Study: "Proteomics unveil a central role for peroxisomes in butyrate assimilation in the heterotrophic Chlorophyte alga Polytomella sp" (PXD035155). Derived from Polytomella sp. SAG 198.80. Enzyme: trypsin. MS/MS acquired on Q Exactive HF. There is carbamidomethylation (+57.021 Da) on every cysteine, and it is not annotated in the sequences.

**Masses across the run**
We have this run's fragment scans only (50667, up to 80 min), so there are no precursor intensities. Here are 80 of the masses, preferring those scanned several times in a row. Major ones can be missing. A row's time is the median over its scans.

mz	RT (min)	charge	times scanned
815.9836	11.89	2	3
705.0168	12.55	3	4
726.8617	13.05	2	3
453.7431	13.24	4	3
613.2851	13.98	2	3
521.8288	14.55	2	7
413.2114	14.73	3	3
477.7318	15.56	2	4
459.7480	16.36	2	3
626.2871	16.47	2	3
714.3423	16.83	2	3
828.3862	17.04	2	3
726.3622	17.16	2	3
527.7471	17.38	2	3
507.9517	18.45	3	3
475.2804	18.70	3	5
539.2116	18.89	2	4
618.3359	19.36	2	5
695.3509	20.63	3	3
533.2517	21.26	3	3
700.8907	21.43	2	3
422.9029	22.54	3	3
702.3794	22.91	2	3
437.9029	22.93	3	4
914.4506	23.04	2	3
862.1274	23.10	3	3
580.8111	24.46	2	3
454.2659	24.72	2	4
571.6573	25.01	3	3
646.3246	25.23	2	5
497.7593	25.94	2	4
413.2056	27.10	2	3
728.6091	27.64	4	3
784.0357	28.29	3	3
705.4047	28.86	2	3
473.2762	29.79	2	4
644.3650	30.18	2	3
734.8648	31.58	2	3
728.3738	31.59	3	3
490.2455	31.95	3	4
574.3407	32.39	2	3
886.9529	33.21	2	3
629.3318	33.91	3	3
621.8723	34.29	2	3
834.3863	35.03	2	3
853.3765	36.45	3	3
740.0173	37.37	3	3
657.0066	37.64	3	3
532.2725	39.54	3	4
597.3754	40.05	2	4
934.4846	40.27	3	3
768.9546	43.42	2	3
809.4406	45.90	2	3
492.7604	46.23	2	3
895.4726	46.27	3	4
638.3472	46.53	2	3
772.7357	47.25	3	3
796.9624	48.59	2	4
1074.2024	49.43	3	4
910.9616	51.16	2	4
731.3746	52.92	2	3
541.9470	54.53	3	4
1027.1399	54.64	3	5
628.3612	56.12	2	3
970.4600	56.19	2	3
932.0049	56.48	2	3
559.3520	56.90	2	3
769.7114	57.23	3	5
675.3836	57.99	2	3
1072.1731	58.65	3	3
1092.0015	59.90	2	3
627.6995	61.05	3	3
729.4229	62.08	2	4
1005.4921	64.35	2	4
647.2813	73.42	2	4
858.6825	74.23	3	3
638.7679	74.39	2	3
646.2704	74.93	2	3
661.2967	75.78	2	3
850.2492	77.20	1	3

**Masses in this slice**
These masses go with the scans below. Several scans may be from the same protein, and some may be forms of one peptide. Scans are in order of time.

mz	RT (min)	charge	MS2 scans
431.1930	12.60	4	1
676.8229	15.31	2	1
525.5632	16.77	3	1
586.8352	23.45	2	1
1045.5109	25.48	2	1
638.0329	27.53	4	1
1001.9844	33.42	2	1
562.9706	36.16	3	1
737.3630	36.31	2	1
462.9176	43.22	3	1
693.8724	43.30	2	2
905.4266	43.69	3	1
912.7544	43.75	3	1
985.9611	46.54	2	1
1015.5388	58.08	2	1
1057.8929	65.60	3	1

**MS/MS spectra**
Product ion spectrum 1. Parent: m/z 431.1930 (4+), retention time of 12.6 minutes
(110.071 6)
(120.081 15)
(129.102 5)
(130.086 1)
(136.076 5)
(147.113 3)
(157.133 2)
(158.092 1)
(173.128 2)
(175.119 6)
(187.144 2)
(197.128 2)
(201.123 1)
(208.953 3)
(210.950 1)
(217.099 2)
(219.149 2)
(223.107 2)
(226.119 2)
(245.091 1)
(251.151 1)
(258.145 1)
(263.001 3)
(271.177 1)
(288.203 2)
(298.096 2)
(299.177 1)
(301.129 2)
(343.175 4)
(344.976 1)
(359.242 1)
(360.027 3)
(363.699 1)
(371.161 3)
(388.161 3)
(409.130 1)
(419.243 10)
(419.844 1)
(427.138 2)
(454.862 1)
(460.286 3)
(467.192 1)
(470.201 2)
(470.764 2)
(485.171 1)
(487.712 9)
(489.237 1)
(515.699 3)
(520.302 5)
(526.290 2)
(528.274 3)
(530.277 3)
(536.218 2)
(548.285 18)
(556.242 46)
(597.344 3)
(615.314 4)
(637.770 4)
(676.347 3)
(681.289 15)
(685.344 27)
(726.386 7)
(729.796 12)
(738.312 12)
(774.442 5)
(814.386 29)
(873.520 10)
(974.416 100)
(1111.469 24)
Labelled peaks: y1 175.119, y2 288.203, y3 419.243, y4 548.285, y5 685.344, y5++ 343.175, y6 814.386, y7 974.416, y7++ 487.712, y8 1111.469, y8++ 556.242, y8+++ 371.161, y9++ 637.770, y10++ 681.289, y11++ 738.312, y1-NH3 158.092, y2-NH3 271.177, y4-H2O 530.277, y11-NH3++ 729.796, a2 219.149, int. HC 298.096, int. YH 301.129, int. SYH 388.161, int. HCE-H2O 409.130, int. HCE 427.138, imm. H 110.071, imm. F 120.081, imm. Y 136.076
Top candidate: VFNSYHCEHEMLR
How sure: almost certain, 99%
Runners-up: none

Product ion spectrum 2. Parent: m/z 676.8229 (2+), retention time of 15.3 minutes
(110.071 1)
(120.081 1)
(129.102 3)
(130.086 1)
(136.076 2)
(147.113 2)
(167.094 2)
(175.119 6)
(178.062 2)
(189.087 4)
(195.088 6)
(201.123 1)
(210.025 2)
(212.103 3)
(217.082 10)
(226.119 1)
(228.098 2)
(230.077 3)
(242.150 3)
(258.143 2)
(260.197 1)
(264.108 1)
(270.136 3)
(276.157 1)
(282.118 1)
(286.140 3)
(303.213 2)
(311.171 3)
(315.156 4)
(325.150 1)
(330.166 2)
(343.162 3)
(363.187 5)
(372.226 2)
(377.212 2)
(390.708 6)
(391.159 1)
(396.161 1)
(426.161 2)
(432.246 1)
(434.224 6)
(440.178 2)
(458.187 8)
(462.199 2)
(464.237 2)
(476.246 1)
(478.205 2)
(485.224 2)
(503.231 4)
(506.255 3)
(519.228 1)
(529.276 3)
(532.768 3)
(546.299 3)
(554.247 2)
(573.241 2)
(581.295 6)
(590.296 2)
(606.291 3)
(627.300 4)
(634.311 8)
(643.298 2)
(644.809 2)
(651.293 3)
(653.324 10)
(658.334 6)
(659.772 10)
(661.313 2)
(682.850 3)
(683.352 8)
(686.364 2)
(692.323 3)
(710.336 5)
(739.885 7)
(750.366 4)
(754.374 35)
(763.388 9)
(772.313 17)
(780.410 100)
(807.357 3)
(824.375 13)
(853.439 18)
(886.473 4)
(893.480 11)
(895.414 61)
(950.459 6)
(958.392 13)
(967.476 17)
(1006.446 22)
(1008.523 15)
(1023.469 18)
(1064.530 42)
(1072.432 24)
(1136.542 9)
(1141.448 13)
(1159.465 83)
Labelled peaks: y1 175.119, y3 377.212, y4 506.255, y5 653.324, y6 754.374, y7 853.439, y8 967.476, y9 1064.530, y9++ 532.768, y8-NH3 950.459, imm. F 120.081
Top candidate: DGNPNVTFETTR with an M+2 precursor
How sure: highly likely, 95%
Runners-up: none

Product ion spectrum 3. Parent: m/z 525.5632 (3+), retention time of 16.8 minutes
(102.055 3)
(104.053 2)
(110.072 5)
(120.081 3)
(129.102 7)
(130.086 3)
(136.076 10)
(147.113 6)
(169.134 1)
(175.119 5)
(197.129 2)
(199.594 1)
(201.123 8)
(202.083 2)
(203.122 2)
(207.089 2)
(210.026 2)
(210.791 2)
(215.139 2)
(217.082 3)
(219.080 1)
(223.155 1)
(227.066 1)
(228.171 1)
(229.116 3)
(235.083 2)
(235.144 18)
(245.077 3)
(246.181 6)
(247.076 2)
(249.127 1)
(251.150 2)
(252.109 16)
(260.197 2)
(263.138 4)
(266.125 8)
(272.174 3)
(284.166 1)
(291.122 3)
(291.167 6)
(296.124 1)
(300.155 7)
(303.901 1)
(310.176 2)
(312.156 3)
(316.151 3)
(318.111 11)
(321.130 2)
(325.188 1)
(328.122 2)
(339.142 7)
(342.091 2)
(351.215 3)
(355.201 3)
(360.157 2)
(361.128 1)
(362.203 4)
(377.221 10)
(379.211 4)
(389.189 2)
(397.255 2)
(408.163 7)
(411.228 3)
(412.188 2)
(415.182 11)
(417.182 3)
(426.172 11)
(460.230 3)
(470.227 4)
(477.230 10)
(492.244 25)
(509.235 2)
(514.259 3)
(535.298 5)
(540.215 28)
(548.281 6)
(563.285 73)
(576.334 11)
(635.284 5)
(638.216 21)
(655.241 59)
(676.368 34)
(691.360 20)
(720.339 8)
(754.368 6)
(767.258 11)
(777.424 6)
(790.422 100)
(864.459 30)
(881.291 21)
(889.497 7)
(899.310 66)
Labelled peaks: y1 147.113, y2 246.181, y3 377.221, y4 492.244, y5 563.285, y6 676.368, b2 252.109, b3 339.142, b4 426.172, b5 540.215, b6 655.241, b6++ 328.122, b8 899.310, y1-H2O 129.102, y1-NH3 130.086, y2-H2O 228.171, y9-H2O++ 509.235, b2-NH3 235.083, b3-H2O 321.130, b4-H2O 408.163, b6-NH3 638.216, b7-NH3 767.258, int. DI-CO 201.123, int. NS 202.083, int. DE-CO 217.082, int. DM-CO 219.080, int. DE-H2O 227.066, int. DI 229.116, int. DE 245.077, int. DM 247.076, int. DIA 300.155, int. ADM 318.111, int. DIAD 415.182, int. ADMV 417.182, imm. E 102.055, imm. M 104.053, imm. H 110.072
Top candidate: HNSSNDEDIADMVK
How sure: almost certain, 99%
Runners-up: none

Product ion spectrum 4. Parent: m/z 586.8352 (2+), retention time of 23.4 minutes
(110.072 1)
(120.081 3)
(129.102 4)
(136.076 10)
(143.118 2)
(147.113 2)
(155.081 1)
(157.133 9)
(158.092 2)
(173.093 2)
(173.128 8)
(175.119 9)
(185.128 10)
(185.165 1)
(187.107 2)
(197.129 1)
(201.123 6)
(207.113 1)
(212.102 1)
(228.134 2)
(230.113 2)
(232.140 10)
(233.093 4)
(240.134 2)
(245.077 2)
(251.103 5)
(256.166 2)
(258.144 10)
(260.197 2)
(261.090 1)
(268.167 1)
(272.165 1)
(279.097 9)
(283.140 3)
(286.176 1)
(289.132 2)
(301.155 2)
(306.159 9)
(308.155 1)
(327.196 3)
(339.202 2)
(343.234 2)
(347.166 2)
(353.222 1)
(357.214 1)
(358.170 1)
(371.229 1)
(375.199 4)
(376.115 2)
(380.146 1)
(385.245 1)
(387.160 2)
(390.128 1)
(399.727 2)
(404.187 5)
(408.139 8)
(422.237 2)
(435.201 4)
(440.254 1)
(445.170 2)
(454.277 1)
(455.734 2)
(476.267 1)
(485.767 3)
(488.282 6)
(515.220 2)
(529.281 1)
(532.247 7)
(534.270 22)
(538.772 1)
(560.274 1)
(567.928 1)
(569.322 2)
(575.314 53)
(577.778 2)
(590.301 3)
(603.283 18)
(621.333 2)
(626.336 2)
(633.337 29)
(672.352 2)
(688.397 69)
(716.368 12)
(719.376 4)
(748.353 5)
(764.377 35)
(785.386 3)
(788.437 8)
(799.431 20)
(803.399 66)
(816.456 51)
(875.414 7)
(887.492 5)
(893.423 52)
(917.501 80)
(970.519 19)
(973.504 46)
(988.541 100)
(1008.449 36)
Labelled peaks: y1 175.119, y3 375.199, y4 488.282, y5 575.314, y6 688.397, y7 816.456, y8 917.501, y9 988.541, b2 185.128, b3 256.166, b4 357.214, y1-NH3 158.092, y3-NH3 358.170, y7-NH3 799.431, y7-H2O++ 399.727, y9-H2O++ 485.767, b4-H2O 339.202, a2 157.133, int. AT-H2O 155.081, int. AT 173.093, int. LS-CO 173.128, int. LS 201.123, int. TQ-H2O 212.102, int. TQ 230.113, int. LAT-H2O 268.167, int. LAT 286.176, int. LSLA 385.245
Top candidate: ALATQLSLAER
How sure: almost certain, 99%
Runners-up: none
Probable second peptide in the scan: YDEMVVEMR/2 at m/z 586.26, with b2 279.097, y2 306.159, b3 408.139, y3 435.201, y4 534.270, y5 633.337, y6 764.377, y7 893.423, y8 1008.449

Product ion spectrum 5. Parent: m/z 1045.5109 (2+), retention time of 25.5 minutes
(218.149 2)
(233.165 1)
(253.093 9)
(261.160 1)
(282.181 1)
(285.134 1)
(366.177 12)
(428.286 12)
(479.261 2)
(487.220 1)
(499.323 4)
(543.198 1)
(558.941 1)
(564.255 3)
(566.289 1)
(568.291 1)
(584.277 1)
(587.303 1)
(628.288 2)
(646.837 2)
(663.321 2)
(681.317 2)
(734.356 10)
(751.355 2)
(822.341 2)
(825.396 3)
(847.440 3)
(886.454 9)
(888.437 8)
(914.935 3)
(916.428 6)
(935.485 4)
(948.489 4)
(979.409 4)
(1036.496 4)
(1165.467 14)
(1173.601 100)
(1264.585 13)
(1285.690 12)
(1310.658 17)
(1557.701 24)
Labelled peaks: y4 564.255, y5 663.321, y6 734.356, y7 847.440, y8 948.489, y10 1173.601, y10++ 587.303, y11 1310.658, y13 1557.701, y16++ 914.935, b2 261.160, b8 916.428, a2 233.165, a8 888.437, precursor-NH3++ 1036.496
Top candidate: FLISASCHPQTIAVCQTR with an M+1 precursor
How sure: almost certain, 99%
Runners-up: none

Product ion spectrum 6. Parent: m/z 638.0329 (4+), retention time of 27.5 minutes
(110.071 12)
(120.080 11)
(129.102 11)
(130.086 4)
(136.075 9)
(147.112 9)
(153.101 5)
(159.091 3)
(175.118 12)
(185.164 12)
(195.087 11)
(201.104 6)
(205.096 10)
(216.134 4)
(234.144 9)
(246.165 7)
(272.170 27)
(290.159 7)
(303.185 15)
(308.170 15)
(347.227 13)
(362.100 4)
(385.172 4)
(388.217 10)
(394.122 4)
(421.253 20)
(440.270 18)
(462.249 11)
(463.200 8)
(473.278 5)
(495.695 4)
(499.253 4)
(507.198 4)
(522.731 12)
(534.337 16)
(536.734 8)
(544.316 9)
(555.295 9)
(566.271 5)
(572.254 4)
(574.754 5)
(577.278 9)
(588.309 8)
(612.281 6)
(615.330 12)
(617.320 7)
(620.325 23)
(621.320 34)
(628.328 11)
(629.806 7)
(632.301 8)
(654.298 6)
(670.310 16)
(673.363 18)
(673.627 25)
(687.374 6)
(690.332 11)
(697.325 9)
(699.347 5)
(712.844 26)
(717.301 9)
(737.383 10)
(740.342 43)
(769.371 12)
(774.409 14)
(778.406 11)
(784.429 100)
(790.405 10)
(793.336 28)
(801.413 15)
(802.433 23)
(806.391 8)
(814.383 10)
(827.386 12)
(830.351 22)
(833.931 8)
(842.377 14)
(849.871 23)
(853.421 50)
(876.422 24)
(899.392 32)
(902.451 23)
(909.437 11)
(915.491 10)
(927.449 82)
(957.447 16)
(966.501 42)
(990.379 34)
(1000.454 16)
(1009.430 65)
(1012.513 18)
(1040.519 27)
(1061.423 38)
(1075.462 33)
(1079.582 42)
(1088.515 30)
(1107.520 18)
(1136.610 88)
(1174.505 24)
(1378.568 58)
Labelled peaks: y1 175.118, y3 440.270, y4 555.295, y6 830.351, y7 990.379, y7++ 495.695, y8 1061.423, y9 1174.505, y14++ 842.377, y16++ 899.392, y18++ 1009.430, b2 205.096, imm. H 110.071, imm. F 120.080, imm. Y 136.075
Top candidate: FGVPMGYGGPHAGFLACCDDHKR
How sure: almost certain, 99%
Runners-up: none
Probable second peptide in the scan: HGLIIYDDLSK/2 at m/z 637.34, with y1 147.112, b2 195.087, y2 234.144, b3 308.170, y3 347.227, b4 421.253, b5 534.337, y5 577.278, y6 740.342, y7 853.421, b8 927.449, y10 1136.610

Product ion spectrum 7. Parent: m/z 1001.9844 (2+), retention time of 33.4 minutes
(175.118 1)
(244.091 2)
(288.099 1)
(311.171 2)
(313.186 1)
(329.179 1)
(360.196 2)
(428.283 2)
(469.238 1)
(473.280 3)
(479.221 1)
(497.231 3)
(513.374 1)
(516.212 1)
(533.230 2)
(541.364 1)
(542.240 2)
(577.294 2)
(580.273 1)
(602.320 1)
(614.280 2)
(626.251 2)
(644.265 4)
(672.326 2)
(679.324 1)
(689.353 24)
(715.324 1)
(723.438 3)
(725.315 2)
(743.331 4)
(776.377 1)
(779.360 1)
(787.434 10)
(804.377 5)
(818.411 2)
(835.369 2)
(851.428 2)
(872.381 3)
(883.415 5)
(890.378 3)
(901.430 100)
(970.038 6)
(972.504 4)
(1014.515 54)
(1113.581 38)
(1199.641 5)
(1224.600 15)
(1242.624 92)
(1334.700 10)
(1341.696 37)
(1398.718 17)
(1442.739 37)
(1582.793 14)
Labelled peaks: y1 175.118, y3 360.196, y4 473.280, y5 602.320, y6 689.353, y7 804.377, y8 901.430, y9 1014.515, y10 1113.581, y11 1242.624, y12 1341.696, y13 1442.739, b3 244.091, b9 890.378, y6-NH3 672.326, y8-H2O 883.415, y15-CH4SO 1582.793, b6-CH4SO 497.231, b7-H2O 644.265, b8-H2O 743.331, b9-H2O 872.381, int. PDSEI 542.240
Top candidate: ADGLGM[Oxidation]TVEVLPDSEIANR
How sure: almost certain, 99%
Runners-up: none

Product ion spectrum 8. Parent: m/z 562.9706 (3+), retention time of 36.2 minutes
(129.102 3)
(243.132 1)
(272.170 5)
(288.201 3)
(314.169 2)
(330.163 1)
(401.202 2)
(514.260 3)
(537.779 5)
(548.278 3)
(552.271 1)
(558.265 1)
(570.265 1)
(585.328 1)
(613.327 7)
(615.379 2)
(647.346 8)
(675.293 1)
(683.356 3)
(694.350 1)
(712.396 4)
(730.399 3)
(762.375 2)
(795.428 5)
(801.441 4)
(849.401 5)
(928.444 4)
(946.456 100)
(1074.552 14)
Labelled peaks: y2 272.170, y4 548.278, y5 647.346, y6 762.375, y7 849.401, y8 946.456, y9 1074.552, y9++ 537.779, y8-H2O 928.444, int. LE 243.132, int. LEA 314.169, int. SLE 330.163, int. SLEA 401.202, int. PSDVFE 675.293
Top candidate: VSLEALKPSDVFEPR
How sure: almost certain, 99%
Runners-up: none

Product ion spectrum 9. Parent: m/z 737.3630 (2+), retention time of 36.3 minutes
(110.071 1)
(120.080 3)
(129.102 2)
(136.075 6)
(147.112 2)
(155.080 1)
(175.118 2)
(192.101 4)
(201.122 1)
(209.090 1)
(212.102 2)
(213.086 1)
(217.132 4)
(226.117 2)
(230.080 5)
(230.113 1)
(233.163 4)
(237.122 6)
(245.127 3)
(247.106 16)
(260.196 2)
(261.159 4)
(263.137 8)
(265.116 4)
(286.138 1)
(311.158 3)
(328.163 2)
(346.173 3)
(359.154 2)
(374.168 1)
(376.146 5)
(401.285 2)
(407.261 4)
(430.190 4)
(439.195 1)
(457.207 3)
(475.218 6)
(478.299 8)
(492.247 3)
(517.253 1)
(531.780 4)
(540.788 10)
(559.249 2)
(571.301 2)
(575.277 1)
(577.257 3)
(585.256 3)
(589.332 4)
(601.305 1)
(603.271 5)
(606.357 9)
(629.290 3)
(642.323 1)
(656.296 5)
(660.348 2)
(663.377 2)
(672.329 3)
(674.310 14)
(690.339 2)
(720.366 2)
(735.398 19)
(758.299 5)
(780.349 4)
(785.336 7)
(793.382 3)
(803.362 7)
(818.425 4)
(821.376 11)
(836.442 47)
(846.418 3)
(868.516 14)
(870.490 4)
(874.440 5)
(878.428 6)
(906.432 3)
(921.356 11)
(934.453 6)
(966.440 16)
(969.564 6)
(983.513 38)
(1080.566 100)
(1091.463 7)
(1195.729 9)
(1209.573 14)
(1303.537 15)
Labelled peaks: y1 147.112, y2 260.196, y3 407.261, y4 478.299, y5 606.357, y6 735.398, y7 836.442, y8 983.513, y9 1080.566, y9++ 540.788, b2 265.116, y1-H2O 129.102, y5-NH3 589.332, y9-H2O++ 531.780, b2-H2O 247.106, b3-H2O 376.146, a2 237.122, int. PF-CO 217.132, int. FL-CO 233.163, int. PF 245.127, int. FL 261.159, int. PFT-H2O 328.163, int. PFT 346.173, int. TEQ 359.154, int. EPF 374.168, int. TEQA 430.190, int. TEPF 475.218, int. PFTEQ 603.271, int. PFTEQA 674.310, imm. F 120.080, imm. Y 136.075
Top candidate: YTEPFTEQAFLK
How sure: almost certain, 99%
Runners-up: none

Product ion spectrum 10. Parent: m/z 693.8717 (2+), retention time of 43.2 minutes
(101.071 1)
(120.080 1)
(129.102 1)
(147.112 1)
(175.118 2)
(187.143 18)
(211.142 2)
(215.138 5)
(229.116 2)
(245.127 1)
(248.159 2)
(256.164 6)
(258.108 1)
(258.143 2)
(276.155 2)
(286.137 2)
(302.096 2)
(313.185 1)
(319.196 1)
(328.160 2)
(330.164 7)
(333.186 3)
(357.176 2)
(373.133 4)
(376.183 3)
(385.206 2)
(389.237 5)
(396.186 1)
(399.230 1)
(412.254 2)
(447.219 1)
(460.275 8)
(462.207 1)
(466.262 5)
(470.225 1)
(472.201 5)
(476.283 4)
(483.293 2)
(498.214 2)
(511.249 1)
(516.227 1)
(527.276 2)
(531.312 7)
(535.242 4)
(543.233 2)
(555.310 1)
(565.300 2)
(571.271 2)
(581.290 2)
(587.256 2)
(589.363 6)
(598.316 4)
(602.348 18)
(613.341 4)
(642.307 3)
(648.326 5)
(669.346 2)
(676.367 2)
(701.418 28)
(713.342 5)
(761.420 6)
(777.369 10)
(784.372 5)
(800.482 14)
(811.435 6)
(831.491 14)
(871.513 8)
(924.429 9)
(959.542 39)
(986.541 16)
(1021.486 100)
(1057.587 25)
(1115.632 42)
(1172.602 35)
Labelled peaks: y1 147.112, y2 276.155, y3 389.237, y4 460.275, y5 531.312, y6 602.348, y7 701.418, y8 800.482, y9 871.513, y10 986.541, y11 1057.587, y12 1172.602, b2 215.138, b3 330.164, b5 516.227, b6 587.256, y1-H2O 129.102, y2-H2O 258.143, b5-H2O 498.214, a2 187.143, int. AAL 256.164, int. ADA 258.108, int. DAV 286.137, int. DAD 302.096, int. VAAA 313.185, int. ADAV 357.176, int. DADA 373.133, int. DAVV 385.206
Top candidate: TLDADAVVAAALEK
How sure: almost certain, 99%
Runners-up: none

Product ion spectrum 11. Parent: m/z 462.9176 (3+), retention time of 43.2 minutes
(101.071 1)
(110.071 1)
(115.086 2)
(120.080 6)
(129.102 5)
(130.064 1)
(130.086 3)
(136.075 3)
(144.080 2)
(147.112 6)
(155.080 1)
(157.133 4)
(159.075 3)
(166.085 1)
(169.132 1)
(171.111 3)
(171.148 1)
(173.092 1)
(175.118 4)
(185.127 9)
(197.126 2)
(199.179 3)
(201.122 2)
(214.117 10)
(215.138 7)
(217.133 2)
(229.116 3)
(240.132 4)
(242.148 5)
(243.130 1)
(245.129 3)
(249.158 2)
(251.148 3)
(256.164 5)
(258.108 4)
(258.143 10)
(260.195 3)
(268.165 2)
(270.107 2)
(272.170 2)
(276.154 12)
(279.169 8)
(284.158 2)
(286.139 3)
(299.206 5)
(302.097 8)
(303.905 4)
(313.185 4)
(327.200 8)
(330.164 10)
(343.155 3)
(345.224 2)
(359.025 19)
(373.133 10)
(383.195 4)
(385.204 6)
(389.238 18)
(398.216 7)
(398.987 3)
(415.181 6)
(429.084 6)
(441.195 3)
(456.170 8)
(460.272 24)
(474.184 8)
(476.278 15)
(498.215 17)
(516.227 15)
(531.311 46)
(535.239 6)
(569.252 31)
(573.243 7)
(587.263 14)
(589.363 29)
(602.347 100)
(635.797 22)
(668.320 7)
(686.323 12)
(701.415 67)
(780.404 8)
Same neutral mass as scan 10, in a different charge state and at about the same time. Shared peaks include scan 10's b6, y1, y2, y3, y4, y5, y6 and y7.
Labelled peaks: y1 147.112, y2 276.154, y3 389.238, y4 460.272, y5 531.311, y6 602.347, y7 701.415, b2 215.138, b3 330.164, b5 516.227, b6 587.263, y1-H2O 129.102, y1-NH3 130.086, y2-H2O 258.143, b2-H2O 197.126, b5-H2O 498.215, b6-H2O 569.252, b7-H2O 668.320, int. AL-CO 157.133, int. AV 171.111, int. AL 185.127, int. LD-CO 201.122, int. AAA 214.117, int. LD 229.116, int. VAA 242.148, int. LE 243.130, int. AAL 256.164, int. ADA 258.108, int. DAV 286.139, int. DAD 302.097, int. VAAA 313.185, int. AAAL 327.200, int. DADA 373.133, int. DAVV 385.204, int. LDAD 415.181
Top candidate: TLDADAVVAAALEK
How sure: almost certain, 99%
Runners-up: none

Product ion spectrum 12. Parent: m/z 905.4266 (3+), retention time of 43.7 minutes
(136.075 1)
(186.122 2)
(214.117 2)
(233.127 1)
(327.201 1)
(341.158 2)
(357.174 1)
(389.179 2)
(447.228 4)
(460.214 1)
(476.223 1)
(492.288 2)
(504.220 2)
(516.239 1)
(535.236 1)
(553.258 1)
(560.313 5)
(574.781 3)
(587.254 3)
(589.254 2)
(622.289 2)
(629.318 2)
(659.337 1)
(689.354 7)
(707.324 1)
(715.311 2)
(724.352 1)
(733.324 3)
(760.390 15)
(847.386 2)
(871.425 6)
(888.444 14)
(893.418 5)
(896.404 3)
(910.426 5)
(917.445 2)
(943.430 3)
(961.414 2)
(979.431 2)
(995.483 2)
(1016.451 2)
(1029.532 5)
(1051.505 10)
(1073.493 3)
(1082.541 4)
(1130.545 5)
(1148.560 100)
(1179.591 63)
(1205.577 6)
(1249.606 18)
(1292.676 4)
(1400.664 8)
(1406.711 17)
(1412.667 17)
Labelled peaks: y4 447.228, y5 560.313, y6 689.354, y7 760.390, y8 888.444, y9 1051.505, y10 1148.560, y10++ 574.781, y11 1249.606, y12 1412.667, b2 214.117, b3 327.201, b7 724.352, b8 910.426, b9 1073.493, y8-NH3 871.425, y10-H2O 1130.545, b5-NH3 553.258, b7-NH3 707.324, b8-NH3 893.418, a2 186.122, int. PGW 341.158, int. LEN 357.174, int. PYQ 389.179, int. PYQA 460.214, int. PGWY 504.220, int. PYQAE 589.254, int. PGWYTQ 733.324, imm. Y 136.075
Top candidate: NVLENPGWYTQYTPYQAEISQGR
How sure: almost certain, 99%
Runners-up: none

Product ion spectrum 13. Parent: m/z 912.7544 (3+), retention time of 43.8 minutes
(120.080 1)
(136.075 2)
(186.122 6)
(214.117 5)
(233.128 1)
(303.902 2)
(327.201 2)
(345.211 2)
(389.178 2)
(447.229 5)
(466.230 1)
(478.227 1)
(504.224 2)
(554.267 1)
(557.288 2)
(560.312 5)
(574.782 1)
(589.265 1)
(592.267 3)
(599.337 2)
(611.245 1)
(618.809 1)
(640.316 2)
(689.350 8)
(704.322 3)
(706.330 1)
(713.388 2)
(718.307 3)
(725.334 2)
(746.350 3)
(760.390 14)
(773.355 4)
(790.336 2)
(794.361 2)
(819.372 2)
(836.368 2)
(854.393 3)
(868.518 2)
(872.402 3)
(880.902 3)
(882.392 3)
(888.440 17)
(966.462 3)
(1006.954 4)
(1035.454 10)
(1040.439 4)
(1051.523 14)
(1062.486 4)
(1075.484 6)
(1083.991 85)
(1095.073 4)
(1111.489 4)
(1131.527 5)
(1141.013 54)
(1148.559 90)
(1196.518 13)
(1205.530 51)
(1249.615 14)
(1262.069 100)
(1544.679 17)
Relative to scan 12, the neutral mass is about 21.98 Da heavier. Shared peaks include scan 12's y5, y6, y7, y8, y9, y10, y10++ and y11. Moved by the same mass: scan 12's b7 to 746.350.
Labelled peaks: y4 447.229, y5 560.312, y6 689.350, y7 760.390, y8 888.440, y9 1051.523, y10 1148.559, y10++ 574.782, y11 1249.615, y20++ 1205.530, y21++ 1262.069, b2 214.117, b3 327.201, b4 478.227, b5 592.267, b7 746.350, b10 1196.518, y10-NH3 1131.527, a2 186.122, int. PYQ 389.178, int. PGWY 504.224, imm. Y 136.075
Top candidate: NVLENPGWYTQYTPYQAEISQGR, carrying a sodium ion in place of a proton (+21.982 Da) at an undetermined site
How sure: highly likely, 90%
Runners-up: none

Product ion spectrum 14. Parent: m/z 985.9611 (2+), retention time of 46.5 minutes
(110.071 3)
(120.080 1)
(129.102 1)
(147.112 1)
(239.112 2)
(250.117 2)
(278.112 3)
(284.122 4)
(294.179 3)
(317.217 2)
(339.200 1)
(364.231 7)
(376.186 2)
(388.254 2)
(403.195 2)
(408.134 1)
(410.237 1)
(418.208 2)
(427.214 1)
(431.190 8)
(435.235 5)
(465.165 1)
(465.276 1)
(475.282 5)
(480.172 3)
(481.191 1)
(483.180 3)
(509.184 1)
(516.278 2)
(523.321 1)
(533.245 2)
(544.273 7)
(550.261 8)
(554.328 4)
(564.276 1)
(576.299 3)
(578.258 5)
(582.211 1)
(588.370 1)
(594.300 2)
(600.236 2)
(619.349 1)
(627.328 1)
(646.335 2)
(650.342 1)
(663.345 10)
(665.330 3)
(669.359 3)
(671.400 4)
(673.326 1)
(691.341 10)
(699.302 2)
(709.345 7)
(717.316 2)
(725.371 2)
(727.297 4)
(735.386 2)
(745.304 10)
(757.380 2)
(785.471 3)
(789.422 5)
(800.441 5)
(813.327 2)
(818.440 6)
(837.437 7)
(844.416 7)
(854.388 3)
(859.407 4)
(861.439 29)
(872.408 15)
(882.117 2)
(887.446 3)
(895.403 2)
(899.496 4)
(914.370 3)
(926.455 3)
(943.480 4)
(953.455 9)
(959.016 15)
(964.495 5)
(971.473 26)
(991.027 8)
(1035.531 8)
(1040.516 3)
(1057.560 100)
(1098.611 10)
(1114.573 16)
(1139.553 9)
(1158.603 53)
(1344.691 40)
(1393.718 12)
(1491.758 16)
Labelled peaks: y3 435.235, y4 564.276, y5 665.330, y7 861.439, y9 1057.560, y10 1158.603, y11 1344.691, y12 1491.758, b2 278.112, b4 480.172, b6 813.327, b7 914.370, y3-NH3 418.208, y7-NH3 844.416, y8-NH3 943.480, a2 250.117, int. PVP 294.179, imm. F 120.080
Top candidate: NYSDFWTPVPVTEPYR
How sure: almost certain, 99%
Runners-up: none

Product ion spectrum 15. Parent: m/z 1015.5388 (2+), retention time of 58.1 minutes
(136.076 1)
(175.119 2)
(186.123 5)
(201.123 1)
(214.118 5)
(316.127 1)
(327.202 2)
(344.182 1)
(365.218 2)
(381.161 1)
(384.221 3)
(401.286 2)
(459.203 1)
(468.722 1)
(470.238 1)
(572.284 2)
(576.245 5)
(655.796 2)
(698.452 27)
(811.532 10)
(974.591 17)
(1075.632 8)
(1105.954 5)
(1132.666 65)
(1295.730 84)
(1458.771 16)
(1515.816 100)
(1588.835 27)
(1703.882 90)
Labelled peaks: y1 175.119, y3 401.286, y6 698.452, y7 811.532, y8 974.591, y9 1075.632, y10 1132.666, y11 1295.730, y12 1458.771, y13 1515.816, y15 1703.882, b2 214.118, b3 327.202, b4 384.221, b6 572.284, a2 186.123, int. TV 201.123, imm. Y 136.076
Top candidate: NVIGMGYYGTYLPTVILR
How sure: almost certain, 99%
Runners-up: none

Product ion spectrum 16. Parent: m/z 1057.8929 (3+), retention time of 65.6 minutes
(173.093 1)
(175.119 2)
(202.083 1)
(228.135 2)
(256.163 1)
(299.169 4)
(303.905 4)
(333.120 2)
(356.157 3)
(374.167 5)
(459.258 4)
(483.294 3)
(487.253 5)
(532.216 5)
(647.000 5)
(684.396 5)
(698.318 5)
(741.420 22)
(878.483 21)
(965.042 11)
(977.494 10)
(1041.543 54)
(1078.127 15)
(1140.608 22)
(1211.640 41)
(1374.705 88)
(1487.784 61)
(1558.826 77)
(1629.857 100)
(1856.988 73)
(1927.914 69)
Labelled peaks: y1 175.119, y6 684.396, y7 741.420, y8 878.483, y9 1041.543, y10 1140.608, y11 1211.640, y12 1374.705, y13 1487.784, y14 1558.826, y15 1629.857, y17 1856.988, b2 173.093, b4 374.167, b5 487.253, b4-H2O 356.157, int. SN 202.083, int. NI 228.135, int. IAA 256.163, int. LAN 299.169, int. CTA 333.120
Top candidate: ATSNICTAQALLANIAALYAVYHGPEGLLR
How sure: almost certain, 99%
Runners-up: none

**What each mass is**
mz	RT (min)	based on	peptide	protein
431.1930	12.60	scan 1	VFNSYHCEHEMLR	Glycine cleavage system P-protein N-terminal domain-containing protein (A0A7S0VS26)
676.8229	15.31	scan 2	DGNPNVTFETTR with an M+2 precursor	Phosphoenolpyruvate carboxylase (A0A7S0Y925)
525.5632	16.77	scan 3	HNSSNDEDIADMVK	Glycine cleavage system P-protein N-terminal domain-containing protein (A0A7S0VS26)
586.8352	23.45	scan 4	ALATQLSLAER	Phosphoenolpyruvate carboxylase (A0A7S0Y925)
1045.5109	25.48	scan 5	FLISASCHPQTIAVCQTR with an M+1 precursor	Glycine cleavage system P-protein N-terminal domain-containing protein (A0A7S0VS26)
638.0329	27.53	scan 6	FGVPMGYGGPHAGFLACCDDHKR	Glycine cleavage system P-protein N-terminal domain-containing protein (A0A7S0VS26)
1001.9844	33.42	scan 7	ADGLGM[Oxidation]TVEVLPDSEIANR	Glycine cleavage system P-protein N-terminal domain-containing protein (A0A7S0VS26)
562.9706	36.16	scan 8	VSLEALKPSDVFEPR	Glycine cleavage system P-protein N-terminal domain-containing protein (A0A7S0VS26)
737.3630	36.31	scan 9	YTEPFTEQAFLK	Glycine cleavage system P-protein N-terminal domain-containing protein (A0A7S0VS26)
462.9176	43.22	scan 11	TLDADAVVAAALEK	Glycine cleavage system P-protein N-terminal domain-containing protein (A0A7S0VS26)
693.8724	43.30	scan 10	TLDADAVVAAALEK	Glycine cleavage system P-protein N-terminal domain-containing protein (A0A7S0VS26)
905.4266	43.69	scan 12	NVLENPGWYTQYTPYQAEISQGR	Glycine cleavage system P-protein N-terminal domain-containing protein (A0A7S0VS26)
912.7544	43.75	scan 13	NVLENPGWYTQYTPYQAEISQGR + a sodium ion in place of a proton (+21.982 Da) (site open)	Glycine cleavage system P-protein N-terminal domain-containing protein (A0A7S0VS26)
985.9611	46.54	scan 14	NYSDFWTPVPVTEPYR	Phosphoenolpyruvate carboxylase (A0A7S0Y925)
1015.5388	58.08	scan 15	NVIGMGYYGTYLPTVILR	Glycine cleavage system P-protein N-terminal domain-containing protein (A0A7S0VS26)
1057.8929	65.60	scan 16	ATSNICTAQALLANIAALYAVYHGPEGLLR	Glycine cleavage system P-protein N-terminal domain-containing protein (A0A7S0VS26)

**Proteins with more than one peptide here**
- Scans 1, 3, 5, 6, 7, 8, 9, 10, 11, 12, 13, 15 and 16: 11 peptides of Glycine cleavage system P-protein N-terminal domain-containing protein (PPAR00522_LOCUS19934, A0A7S0VS26, Polytomella parva). These scans cover residues 94-122, 152-163, 177-217, 266-302, 368-390, 425-454, 515-528 and 612-624 of its 732 residues.
- Scans 2, 4 and 14: 3 peptides of Phosphoenolpyruvate carboxylase (PPAR00522_LOCUS3346, A0A7S0Y925, Polytomella parva). These scans cover residues 278-289, 325-335 and 349-364 of its 368 residues.